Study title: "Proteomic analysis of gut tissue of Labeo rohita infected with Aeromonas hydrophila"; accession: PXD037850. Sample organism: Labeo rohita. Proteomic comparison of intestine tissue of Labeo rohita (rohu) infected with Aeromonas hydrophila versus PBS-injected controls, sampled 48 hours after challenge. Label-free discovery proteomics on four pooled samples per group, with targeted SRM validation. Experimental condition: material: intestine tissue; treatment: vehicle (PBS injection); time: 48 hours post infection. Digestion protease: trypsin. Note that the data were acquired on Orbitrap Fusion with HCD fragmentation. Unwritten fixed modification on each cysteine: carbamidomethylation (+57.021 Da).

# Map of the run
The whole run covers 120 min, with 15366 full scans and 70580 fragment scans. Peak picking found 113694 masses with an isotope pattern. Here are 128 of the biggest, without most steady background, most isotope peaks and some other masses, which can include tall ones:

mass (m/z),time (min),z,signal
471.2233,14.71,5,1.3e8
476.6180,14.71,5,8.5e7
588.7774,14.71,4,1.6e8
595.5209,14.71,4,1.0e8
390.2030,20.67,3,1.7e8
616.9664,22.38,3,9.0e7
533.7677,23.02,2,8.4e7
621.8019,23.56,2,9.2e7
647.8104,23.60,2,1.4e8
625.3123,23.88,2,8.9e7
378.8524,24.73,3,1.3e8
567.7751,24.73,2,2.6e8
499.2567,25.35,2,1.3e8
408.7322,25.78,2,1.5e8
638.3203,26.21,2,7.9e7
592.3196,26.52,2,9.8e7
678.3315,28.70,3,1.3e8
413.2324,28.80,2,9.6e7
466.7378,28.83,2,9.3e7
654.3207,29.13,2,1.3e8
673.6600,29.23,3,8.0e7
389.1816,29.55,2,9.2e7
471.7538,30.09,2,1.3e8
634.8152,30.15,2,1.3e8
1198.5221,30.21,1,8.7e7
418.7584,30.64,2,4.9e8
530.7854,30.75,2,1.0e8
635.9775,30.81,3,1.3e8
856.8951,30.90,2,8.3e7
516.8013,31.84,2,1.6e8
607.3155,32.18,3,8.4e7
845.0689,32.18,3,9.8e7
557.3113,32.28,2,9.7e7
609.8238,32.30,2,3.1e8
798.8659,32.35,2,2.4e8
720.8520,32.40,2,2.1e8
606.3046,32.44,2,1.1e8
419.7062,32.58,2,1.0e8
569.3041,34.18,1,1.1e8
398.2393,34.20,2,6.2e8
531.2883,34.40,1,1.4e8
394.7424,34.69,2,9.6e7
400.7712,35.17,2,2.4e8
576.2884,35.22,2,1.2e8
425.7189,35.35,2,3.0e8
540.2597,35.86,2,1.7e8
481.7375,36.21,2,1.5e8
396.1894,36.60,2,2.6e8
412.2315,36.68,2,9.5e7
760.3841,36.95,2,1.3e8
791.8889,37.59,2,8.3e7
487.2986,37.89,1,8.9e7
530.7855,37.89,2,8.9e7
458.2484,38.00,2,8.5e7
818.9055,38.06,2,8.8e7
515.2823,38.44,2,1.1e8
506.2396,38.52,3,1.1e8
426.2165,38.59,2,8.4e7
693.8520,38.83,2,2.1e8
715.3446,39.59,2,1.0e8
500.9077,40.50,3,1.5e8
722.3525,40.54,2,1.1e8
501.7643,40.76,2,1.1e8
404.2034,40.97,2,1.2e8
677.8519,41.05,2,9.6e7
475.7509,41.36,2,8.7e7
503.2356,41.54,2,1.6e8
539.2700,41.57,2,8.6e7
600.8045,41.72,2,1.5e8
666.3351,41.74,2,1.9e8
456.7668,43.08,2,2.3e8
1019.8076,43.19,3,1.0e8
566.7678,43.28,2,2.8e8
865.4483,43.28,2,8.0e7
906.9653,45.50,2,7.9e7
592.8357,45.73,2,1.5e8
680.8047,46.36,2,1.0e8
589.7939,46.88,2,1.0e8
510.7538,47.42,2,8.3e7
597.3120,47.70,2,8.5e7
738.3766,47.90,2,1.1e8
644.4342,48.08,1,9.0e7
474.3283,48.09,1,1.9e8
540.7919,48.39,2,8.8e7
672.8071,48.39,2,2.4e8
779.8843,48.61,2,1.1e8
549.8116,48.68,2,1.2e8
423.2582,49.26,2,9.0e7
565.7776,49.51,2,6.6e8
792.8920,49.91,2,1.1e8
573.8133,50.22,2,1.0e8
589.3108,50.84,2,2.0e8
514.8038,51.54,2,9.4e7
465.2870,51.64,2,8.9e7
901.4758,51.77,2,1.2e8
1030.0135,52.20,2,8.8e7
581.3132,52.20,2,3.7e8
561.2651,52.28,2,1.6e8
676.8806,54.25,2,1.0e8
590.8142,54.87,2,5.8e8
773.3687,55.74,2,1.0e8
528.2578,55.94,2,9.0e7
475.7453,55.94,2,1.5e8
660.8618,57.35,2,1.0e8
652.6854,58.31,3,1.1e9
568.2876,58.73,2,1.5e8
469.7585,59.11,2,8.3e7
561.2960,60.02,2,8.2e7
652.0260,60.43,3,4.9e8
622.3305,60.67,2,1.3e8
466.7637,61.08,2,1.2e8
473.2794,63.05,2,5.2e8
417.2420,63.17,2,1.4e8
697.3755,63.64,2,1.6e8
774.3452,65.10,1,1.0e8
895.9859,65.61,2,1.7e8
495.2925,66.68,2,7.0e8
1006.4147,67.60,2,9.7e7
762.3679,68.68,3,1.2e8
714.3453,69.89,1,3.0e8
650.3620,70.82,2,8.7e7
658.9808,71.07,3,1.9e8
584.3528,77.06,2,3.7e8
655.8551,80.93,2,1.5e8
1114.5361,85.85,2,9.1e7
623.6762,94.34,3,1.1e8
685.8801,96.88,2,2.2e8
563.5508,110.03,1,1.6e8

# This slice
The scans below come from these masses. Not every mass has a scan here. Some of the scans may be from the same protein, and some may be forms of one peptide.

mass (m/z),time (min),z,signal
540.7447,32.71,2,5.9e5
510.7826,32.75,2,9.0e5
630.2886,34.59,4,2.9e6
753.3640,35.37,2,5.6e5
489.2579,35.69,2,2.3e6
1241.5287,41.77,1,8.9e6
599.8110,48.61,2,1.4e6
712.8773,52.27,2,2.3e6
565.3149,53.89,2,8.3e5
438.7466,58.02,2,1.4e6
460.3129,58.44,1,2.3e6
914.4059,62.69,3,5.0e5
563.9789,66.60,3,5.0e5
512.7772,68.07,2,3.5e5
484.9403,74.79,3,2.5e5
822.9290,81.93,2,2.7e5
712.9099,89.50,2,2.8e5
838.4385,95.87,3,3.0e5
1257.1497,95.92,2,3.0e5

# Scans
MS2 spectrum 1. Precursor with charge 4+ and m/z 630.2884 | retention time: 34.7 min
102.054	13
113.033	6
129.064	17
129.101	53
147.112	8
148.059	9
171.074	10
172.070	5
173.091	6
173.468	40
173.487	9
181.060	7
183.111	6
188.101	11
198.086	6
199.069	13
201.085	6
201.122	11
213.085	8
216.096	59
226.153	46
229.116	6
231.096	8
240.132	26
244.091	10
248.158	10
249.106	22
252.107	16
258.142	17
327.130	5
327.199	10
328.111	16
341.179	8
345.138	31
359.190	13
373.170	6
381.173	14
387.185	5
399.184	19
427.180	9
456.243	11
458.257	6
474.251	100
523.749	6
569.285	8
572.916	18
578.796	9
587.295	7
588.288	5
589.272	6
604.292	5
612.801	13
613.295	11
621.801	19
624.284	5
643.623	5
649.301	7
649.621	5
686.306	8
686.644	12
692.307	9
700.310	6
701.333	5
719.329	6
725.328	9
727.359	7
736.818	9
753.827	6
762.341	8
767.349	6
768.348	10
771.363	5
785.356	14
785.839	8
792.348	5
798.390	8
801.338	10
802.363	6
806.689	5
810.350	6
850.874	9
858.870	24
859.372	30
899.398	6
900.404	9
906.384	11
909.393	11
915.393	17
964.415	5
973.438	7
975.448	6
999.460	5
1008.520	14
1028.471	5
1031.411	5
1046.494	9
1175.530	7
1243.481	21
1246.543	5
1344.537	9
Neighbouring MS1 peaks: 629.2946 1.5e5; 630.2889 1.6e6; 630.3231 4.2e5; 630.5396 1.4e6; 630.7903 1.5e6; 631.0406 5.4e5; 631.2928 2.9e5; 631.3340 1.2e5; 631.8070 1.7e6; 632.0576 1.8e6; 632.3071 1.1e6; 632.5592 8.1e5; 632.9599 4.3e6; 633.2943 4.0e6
ID: (-17.03)-QKGTCGQRFTAAVM(+15.99)EGSGEEFTK
Assignment confidence: 50%
Competing matches: none close
Peak assignments: y1-H2O at 129.101, b2 at 240.132, y7^2+ at 399.184, b4-NH3 at 381.173, imm E at 102.054, y2 at 248.158, b14^2+ at 768.348, y6-H2O at 692.307, y14^2+ at 736.818, b9 at 1046.494, y1 at 147.112, y13^2+ at 686.306, b9^2+ at 523.749, y15^2+ at 810.350, b8 at 899.398, b9-H2O at 1028.471

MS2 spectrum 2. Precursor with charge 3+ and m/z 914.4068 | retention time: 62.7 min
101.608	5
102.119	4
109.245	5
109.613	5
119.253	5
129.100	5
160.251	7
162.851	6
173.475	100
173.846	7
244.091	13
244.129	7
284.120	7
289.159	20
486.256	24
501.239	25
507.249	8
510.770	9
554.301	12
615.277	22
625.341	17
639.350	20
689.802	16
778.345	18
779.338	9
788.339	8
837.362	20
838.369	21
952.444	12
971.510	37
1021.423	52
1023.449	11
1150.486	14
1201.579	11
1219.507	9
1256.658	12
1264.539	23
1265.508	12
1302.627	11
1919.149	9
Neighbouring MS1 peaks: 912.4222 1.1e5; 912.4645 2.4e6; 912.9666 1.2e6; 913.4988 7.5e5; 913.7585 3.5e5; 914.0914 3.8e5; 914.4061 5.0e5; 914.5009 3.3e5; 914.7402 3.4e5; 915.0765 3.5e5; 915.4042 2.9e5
ID: GTGGGTFDDKDLVDVNEGGEYNPDGGR
Assignment confidence: 90%
Competing matches: none close
Peak assignments: y10 at 1021.423, y5 at 501.239, y6 at 615.277, y3 at 289.159, y16-NH3^2+ at 837.362, y7 at 778.345, b14^2+ at 689.802, y11 at 1150.486, internal-EGG at 244.091

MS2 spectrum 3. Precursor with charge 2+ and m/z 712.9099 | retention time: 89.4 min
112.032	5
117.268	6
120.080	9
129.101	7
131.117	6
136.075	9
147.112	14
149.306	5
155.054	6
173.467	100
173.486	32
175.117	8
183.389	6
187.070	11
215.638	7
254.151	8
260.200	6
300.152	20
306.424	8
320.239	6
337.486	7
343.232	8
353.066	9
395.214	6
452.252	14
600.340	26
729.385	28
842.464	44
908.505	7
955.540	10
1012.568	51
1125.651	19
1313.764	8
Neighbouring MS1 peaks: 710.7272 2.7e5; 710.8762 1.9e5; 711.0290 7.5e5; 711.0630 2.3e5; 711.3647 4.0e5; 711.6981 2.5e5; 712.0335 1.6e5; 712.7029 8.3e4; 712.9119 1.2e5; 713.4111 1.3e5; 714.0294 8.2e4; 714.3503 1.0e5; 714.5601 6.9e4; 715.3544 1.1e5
ID: EGILGLIEPINTR
Assignment confidence: 99%
Competing matches: none close
Peak assignments: y9 at 1012.568, y7 at 842.464, y6 at 729.385, y5 at 600.340, b3 at 300.152, y10 at 1125.651, b2 at 187.070, y8 at 955.540, y1 at 175.117

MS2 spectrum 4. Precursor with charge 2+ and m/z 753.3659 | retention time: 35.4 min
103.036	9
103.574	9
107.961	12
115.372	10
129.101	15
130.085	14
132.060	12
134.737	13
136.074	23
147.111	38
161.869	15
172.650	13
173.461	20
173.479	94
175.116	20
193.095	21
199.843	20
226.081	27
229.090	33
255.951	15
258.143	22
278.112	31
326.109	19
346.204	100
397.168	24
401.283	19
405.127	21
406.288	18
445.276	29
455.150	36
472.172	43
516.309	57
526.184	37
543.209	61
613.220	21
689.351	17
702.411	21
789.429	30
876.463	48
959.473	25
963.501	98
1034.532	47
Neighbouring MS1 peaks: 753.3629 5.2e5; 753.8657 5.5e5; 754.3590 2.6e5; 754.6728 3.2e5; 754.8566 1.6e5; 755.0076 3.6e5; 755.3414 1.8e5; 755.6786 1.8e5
ID: (+42.01)-SNNNASSSSVAVAQK
Assignment confidence: 99%
Competing matches: none close
Peak assignments: y3 at 346.204, y10 at 963.501, b5 at 543.209, y5 at 516.309, y9 at 876.463, y11 at 1034.532, b4 at 472.172, y1 at 147.111, b5-NH3 at 526.184, b4-NH3 at 455.150, internal-NN at 229.090, y8 at 789.429, y4 at 445.276, b2-H2O at 226.081, y2-NH3 at 258.143, y7 at 702.411, b6-NH3 at 613.220, y1-H2O at 129.101, y1-NH3 at 130.085

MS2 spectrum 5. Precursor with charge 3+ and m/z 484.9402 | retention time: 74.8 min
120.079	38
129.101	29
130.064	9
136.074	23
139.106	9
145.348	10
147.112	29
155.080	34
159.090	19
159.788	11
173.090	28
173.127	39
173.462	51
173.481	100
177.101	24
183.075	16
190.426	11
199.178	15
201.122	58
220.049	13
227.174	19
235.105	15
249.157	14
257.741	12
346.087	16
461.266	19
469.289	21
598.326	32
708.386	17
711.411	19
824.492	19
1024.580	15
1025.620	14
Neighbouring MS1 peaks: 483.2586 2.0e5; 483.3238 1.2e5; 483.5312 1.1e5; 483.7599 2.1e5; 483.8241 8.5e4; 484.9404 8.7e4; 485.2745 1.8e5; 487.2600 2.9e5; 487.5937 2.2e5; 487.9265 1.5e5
ID: EADLSLLIHSINK
Assignment confidence: 99%
Competing matches: none close
Peak assignments: y5 at 598.326, y1 at 147.112, y1-H2O at 129.101, a2 at 173.090, y8^2+ at 469.289, y4 at 461.266, y7 at 824.492, y6 at 711.411, b2-H2O at 183.075

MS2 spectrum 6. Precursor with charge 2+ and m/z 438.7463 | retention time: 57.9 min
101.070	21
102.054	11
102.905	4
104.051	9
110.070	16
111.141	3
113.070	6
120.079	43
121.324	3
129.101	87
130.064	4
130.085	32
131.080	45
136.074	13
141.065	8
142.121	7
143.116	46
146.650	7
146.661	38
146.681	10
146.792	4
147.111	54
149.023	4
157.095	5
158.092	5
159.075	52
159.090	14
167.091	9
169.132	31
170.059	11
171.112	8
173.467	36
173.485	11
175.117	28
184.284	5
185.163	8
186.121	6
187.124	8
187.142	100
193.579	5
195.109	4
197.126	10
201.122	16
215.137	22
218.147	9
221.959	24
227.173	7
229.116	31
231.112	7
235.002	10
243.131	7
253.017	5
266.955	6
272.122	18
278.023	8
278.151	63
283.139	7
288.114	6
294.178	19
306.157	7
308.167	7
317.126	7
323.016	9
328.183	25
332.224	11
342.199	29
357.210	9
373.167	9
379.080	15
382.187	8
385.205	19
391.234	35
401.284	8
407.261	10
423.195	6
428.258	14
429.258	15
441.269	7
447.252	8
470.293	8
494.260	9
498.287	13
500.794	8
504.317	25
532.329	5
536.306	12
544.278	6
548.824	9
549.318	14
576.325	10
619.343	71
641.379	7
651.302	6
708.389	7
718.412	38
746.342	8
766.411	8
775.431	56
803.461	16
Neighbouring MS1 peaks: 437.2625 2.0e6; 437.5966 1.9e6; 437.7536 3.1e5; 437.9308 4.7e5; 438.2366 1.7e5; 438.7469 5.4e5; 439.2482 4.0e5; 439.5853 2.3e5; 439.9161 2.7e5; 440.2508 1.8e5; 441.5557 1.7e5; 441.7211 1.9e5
ID: TGVDLLMK
Assignment confidence: 99%
Competing matches: none close
Peak assignments: y1-H2O at 129.101, y5 at 619.343, y2 at 278.151, y7 at 775.431, y1 at 147.111, b2 at 159.075, a2 at 131.080, y6 at 718.412, y3 at 391.234, y1-NH3 at 130.085, internal-DLL at 342.199, y4 at 504.317, internal-VDL at 328.183, internal-GVDL at 385.205, internal-GVD at 272.122, b4 at 373.167, imm M at 104.051, b2-H2O at 141.065, internal-VDLL at 441.269

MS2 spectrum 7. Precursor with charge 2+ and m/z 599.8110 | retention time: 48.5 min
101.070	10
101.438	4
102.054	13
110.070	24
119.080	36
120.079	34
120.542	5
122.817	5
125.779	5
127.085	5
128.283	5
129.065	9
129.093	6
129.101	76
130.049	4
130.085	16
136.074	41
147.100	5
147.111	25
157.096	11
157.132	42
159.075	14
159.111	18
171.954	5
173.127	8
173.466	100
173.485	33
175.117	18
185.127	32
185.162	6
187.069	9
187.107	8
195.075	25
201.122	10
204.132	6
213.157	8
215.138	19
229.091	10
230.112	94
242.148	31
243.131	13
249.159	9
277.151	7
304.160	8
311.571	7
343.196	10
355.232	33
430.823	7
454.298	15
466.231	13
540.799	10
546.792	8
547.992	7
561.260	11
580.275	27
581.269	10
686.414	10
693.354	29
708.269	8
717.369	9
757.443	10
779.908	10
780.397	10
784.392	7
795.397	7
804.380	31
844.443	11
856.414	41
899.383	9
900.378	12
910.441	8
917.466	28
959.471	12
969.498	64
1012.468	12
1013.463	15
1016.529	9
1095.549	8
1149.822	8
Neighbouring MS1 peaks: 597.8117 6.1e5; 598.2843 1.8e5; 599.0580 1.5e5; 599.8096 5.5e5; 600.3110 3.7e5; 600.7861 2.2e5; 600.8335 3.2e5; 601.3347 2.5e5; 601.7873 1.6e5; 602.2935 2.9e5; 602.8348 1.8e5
ID: TQLYINSTMK
Assignment confidence: 99%
Competing matches: none close
Peak assignments: b2 at 230.112, y1-H2O at 129.101, y8 at 969.498, y7 at 856.414, imm Y at 136.074, y6 at 693.354, y5 at 580.275, y1 at 147.111, y1-NH3 at 130.085, y4 at 466.231, b3 at 343.196, imm Q at 101.070

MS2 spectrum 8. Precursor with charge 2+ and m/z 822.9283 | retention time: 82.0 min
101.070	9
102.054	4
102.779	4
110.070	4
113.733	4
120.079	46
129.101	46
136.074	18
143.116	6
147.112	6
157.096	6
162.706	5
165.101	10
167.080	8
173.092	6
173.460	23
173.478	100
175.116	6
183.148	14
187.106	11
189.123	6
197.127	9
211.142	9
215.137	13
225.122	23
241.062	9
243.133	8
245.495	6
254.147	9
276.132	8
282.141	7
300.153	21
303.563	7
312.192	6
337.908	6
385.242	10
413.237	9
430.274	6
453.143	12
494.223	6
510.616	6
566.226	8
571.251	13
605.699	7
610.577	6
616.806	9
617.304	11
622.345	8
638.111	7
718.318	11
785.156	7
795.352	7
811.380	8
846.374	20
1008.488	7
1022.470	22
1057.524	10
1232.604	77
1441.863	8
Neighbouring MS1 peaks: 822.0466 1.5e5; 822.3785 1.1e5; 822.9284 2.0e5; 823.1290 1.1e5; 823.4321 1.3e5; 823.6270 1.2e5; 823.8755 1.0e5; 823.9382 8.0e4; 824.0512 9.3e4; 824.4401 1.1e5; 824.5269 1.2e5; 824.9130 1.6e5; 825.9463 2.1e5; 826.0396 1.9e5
ID: ELGLPITDAQLSEMK
Assignment confidence: 90%
Competing matches: none close
Peak assignments: y11 at 1232.604, y1-H2O at 129.101, b2-H2O at 225.122, y9 at 1022.470, b3 at 300.153, a2 at 215.137, y11^2+ isotope at 617.304, a4 at 385.242, y11^2+ at 616.806, b4 at 413.237, imm Q at 101.070, b2 at 243.133, b3-H2O at 282.141, y1 at 147.112, y4 at 494.223, a1 at 102.054

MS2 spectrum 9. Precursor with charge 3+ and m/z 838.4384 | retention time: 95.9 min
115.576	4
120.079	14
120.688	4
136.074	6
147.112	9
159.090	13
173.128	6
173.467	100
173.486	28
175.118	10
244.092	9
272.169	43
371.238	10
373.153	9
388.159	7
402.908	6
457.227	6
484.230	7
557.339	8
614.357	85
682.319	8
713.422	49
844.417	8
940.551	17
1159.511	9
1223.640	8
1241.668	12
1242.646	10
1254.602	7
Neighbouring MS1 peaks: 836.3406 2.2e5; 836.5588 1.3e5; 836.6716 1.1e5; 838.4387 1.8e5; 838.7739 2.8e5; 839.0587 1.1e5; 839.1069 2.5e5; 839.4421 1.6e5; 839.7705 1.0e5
ID: WNSLTNQIDSIATENLVGSVVPR
Assignment confidence: 90%
Competing matches: none close
Peak assignments: y6 at 614.357, y7 at 713.422, y2 at 272.169, y9 at 940.551, imm W at 159.090, y12 at 1241.668, y3 at 371.238, y1 at 175.118, internal-EN at 244.092, y5 at 557.339, b11-H2O at 1254.602, b3 at 388.159

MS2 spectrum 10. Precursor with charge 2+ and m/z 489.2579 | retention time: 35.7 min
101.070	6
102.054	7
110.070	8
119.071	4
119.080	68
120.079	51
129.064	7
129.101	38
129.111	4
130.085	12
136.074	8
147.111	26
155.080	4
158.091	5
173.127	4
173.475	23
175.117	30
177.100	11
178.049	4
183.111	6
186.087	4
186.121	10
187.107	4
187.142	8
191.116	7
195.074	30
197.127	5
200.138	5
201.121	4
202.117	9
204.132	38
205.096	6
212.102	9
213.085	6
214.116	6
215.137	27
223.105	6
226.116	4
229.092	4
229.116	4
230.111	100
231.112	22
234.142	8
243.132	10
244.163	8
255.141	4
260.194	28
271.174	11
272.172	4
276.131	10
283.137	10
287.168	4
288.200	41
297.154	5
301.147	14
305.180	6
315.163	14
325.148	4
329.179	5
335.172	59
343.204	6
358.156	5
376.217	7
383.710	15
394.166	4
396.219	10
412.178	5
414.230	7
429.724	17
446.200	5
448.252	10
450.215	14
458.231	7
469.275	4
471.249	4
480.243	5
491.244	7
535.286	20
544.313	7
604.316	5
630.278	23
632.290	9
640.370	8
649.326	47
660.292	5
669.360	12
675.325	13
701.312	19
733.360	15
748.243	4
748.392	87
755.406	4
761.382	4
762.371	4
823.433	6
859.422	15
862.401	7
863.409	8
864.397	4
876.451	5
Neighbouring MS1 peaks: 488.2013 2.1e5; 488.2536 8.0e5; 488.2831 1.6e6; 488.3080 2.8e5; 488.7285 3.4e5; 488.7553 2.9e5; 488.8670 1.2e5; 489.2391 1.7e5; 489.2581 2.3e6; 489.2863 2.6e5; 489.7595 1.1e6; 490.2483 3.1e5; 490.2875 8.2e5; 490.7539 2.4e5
ID: TQVNSIMGK
Assignment confidence: 99%
Competing matches: none close
Peak assignments: b2 at 230.111, y7 at 748.392, y3 at 335.172, y6 at 649.326, y1-H2O at 129.101, y2 at 204.132, y1 at 147.111, b2 isotope at 231.112, y5 at 535.286, y8-H2O^2+ at 429.724, y8-NH3 at 859.422, internal-NSI at 315.163, internal-VNS at 301.147, y1-NH3 at 130.085, y4 at 448.252, internal-VNS-H2O at 283.137, y2-H2O at 186.121, b2-H2O at 212.102, a2 at 202.117, internal-VNSI at 414.230, imm Q at 101.070, b2-NH3 at 213.085, precursor-H2O^2+ at 480.243, internal-NSI-H2O at 297.154, internal-NSIM at 446.200, b3 at 329.179, y8 at 876.451, y2-NH3 at 187.107

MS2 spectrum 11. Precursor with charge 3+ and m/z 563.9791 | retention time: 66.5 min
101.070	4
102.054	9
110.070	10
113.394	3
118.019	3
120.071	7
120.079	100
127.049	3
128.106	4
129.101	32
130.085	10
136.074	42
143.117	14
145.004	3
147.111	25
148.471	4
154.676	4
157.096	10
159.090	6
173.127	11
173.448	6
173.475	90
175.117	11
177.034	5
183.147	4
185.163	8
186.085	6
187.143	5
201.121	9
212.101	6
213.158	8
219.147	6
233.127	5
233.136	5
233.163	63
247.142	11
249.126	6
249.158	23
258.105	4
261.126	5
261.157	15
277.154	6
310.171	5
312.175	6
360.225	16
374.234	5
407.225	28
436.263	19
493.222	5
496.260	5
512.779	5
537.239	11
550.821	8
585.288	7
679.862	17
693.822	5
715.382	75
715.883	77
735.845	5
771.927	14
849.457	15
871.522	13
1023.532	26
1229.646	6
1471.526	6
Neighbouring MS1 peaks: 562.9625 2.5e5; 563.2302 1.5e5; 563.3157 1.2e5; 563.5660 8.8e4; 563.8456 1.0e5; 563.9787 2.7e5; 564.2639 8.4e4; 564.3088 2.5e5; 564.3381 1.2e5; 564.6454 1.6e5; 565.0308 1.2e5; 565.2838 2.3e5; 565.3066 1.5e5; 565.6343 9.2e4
ID: FLAEEVRPVLEPYK
Assignment confidence: 99%
Competing matches: none close
Peak assignments: imm F at 120.079, y12^2+ isotope at 715.883, y12^2+ at 715.382, a2 at 233.163, imm Y at 136.074, y1-H2O at 129.101, y3 at 407.225, y1 at 147.111, y11^2+ at 679.862, b2 at 261.157, y13^2+ at 771.927, y1-NH3 at 130.085, imm E at 102.054, internal-VL at 213.158, internal-VL-CO at 185.163, y9^2+ at 550.821, y2 at 310.171

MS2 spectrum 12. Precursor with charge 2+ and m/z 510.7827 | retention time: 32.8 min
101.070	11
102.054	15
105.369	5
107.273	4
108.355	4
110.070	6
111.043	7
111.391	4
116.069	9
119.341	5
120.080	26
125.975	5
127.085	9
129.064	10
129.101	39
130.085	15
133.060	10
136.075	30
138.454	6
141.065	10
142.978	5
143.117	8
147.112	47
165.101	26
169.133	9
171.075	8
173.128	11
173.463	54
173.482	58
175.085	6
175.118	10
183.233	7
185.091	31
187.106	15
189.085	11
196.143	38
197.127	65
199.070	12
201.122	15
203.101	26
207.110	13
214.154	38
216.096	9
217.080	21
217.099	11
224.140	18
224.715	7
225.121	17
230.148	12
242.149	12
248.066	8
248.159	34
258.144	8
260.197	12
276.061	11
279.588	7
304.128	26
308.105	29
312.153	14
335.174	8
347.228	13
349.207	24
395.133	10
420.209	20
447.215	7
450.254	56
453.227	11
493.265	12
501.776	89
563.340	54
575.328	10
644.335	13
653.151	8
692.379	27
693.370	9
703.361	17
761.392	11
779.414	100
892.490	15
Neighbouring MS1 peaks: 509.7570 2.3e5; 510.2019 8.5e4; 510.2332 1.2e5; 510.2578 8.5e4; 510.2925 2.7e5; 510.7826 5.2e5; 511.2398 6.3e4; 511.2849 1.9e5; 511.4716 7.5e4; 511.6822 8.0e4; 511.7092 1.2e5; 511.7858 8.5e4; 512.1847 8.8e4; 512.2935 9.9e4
ID: QLSEITTTK
Assignment confidence: 99%
Competing matches: none close
Peak assignments: y7 at 779.414, precursor-H2O^2+ at 501.776, y4 at 450.254, y5 at 563.340, y1 at 147.112, y1-H2O at 129.101, a2 at 214.154, y2 at 248.159, y6 at 692.379, y3 at 349.207, b2-H2O at 224.140, b2-NH3 at 225.121, y8 at 892.490, imm E at 102.054, y1-NH3 at 130.085, b3-NH3 at 312.153, y2-H2O at 230.148, b2 at 242.149, y7-H2O at 761.392, a1 at 101.070

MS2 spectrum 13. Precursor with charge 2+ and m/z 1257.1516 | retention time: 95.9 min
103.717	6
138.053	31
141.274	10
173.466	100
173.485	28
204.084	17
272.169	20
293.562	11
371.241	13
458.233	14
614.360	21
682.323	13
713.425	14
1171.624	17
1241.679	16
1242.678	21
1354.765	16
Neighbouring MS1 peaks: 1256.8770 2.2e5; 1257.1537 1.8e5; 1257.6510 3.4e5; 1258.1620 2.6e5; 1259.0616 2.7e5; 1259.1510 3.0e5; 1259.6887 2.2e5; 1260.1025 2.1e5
The same neutral mass as scan 9, in a different charge state and at about the same time. Shared peaks include scan 9's y2, y3, y6, y7 and y12.
ID: WNSLTNQIDSIATENLVGSVVPR
Assignment confidence: 90%
Competing matches: none close
Peak assignments: y12 isotope at 1242.678, y6 at 614.360, y2 at 272.169, y12 at 1241.679, y13 at 1354.765, y7 at 713.425, y3 at 371.241

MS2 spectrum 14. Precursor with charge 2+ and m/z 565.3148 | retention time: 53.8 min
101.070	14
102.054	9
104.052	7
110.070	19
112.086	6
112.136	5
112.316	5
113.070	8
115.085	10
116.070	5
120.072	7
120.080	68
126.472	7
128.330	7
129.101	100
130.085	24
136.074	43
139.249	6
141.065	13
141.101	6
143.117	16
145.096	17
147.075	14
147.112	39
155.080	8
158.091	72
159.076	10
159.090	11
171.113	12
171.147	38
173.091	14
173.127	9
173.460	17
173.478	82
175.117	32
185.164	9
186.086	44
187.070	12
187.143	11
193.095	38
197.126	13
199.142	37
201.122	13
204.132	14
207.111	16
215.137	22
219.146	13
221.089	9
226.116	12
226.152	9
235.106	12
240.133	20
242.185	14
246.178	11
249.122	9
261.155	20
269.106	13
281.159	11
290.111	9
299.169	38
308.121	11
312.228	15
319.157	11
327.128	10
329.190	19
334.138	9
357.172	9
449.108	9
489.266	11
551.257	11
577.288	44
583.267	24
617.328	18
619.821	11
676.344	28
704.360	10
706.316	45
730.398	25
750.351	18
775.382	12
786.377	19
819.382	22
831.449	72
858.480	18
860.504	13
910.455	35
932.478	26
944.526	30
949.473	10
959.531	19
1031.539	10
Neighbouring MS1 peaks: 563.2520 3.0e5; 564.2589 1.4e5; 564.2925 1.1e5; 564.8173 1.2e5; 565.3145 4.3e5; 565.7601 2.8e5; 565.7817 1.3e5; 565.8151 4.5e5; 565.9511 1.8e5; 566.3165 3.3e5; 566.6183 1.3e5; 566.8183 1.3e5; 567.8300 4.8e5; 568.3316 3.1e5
ID: NALTLQDLNK
Assignment confidence: 99%
Competing matches: none close
Peak assignments: y1-H2O at 129.101, a2 at 158.091, y7 at 831.449, b2 at 186.086, y1 at 147.112, b3 at 299.169, y8 at 944.526, y6 at 730.398, y1-NH3 at 130.085, y2 at 261.155, y5 at 617.328, imm Q at 101.070, y4 at 489.266, b3-H2O at 281.159, internal-LQD at 357.172

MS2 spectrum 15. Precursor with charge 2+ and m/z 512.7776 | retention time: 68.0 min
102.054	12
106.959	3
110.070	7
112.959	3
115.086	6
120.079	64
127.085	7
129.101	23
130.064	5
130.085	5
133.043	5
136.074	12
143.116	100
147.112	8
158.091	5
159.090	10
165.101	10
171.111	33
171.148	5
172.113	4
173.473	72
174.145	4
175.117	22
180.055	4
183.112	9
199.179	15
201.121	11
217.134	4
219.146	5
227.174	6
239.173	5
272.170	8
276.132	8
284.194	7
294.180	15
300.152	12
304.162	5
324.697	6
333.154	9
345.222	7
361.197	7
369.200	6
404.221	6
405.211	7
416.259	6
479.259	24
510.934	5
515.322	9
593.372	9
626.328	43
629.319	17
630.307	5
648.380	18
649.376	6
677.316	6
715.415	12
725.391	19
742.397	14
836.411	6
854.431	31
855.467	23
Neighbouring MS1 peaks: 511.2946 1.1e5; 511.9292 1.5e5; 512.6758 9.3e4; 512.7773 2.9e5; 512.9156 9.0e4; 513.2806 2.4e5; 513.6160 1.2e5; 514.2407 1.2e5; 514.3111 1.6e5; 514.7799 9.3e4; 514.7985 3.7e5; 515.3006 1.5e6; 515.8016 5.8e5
ID: GIEVFGQFK
Assignment confidence: 99%
Competing matches: none close
Peak assignments: a2 at 143.116, imm F at 120.079, y5 at 626.328, b2 at 171.111, y7 at 854.431, y4 at 479.259, y1-H2O at 129.101, y6 at 725.391, y2 at 294.180, b3 at 300.152, imm E at 102.054, internal-FGQ at 333.154, y1 at 147.112, internal-QF at 276.132, y3-NH3 at 405.211, y7-H2O at 836.411, y1-NH3 at 130.085, internal-VFG at 304.162, b2 isotope at 172.113

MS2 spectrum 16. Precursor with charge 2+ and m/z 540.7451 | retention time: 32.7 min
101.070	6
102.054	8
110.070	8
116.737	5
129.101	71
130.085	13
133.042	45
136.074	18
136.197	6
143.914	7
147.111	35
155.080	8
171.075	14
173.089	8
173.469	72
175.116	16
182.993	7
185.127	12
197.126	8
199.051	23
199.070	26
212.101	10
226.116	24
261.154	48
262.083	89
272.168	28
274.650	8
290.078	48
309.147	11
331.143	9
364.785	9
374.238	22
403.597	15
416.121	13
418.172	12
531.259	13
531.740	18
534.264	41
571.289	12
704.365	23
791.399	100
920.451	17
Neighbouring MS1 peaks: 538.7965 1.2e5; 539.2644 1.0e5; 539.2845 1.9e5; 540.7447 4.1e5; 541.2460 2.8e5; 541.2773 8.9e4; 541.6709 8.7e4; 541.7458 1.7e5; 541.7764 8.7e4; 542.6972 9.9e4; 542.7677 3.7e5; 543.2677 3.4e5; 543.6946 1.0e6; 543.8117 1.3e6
ID: CESGICINK
Assignment confidence: 99%
Competing matches: none close
Peak assignments: y7 at 791.399, a2 at 262.083, y1-H2O at 129.101, y2 at 261.154, b2 at 290.078, a1 at 133.042, y4 at 534.264, y1 at 147.111, y6 at 704.365, y3 at 374.238, precursor-H2O^2+ at 531.740, y8 at 920.451, y1-NH3 at 130.085, b4-H2O at 416.121, internal-SGIC at 418.172, internal-GIC at 331.143, imm E at 102.054

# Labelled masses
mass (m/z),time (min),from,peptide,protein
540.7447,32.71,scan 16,CESGICINK,Complement component C9 (A0A0D3MJA5)
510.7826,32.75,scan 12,QLSEITTTK,Complement component C9 (A0A0D3MJA5)
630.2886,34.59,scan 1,(-17.03)-QKGTCGQRFTAAVM(+15.99)EGSGEEFTK (uncertain),"Adenylosuccinate lyase (A0A498N0W0), if the peptide is right"
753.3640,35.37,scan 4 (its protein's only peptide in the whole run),(+42.01)-SNNNASSSSVAVAQK,Guanine nucleotide-binding protein subunit gamma (A0A498NAM6) (rests on one peptide)
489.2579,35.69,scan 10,TQVNSIMGK,Reticulon (A0A498M998)
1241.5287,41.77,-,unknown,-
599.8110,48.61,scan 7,TQLYINSTMK,Reticulon (A0A498M998)
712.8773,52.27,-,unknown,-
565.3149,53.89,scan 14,NALTLQDLNK,Alkaline phosphatase (A0A498N1B0)
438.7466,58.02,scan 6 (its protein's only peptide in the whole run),TGVDLLMK,Influenza virus NS1A-binding-like protein (A0A498LLR3) (rests on one peptide)
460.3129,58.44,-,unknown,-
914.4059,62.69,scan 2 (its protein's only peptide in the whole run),GTGGGTFDDKDLVDVNEGGEYNPDGGR,glycogenin glucosyltransferase (A0A498L8S4) (rests on one peptide)
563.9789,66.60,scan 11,FLAEEVRPVLEPYK,Adenylosuccinate lyase (A0A498N0W0)
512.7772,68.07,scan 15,GIEVFGQFK,Complement component C9 (A0A0D3MJA5)
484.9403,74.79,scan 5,EADLSLLIHSINK,Reticulon (A0A498M998)
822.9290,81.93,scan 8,ELGLPITDAQLSEMK,Adenylosuccinate lyase (A0A498N0W0)
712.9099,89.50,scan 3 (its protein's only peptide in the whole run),EGILGLIEPINTR,Putative hydroxypyruvate isomerase (A0A498MHW3) (rests on one peptide)
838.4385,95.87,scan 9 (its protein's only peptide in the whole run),WNSLTNQIDSIATENLVGSVVPR,Regucalcin (A0A498NNC6) (rests on one peptide)
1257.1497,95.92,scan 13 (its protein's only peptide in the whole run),WNSLTNQIDSIATENLVGSVVPR,Regucalcin (A0A498NNC6) (rests on one peptide)

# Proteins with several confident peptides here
- Scans 5, 7 and 10: 3 peptides of Reticulon (ROHU_036998, A0A498M998). These scans cover residues 497-509, 602-611 and 678-686 of its 698 residues.
- Scans 8 and 11: 2 peptides of Adenylosuccinate lyase (ROHU_005927, A0A498N0W0). These scans cover residues 64-78 and 468-481 of its 492 residues. Scan 1 may belong here too.
- Scans 12, 15 and 16: 3 peptides of Complement component C9 (A0A0D3MJA5). These scans cover residues 67-75, 110-118 and 348-356 of its 666 residues.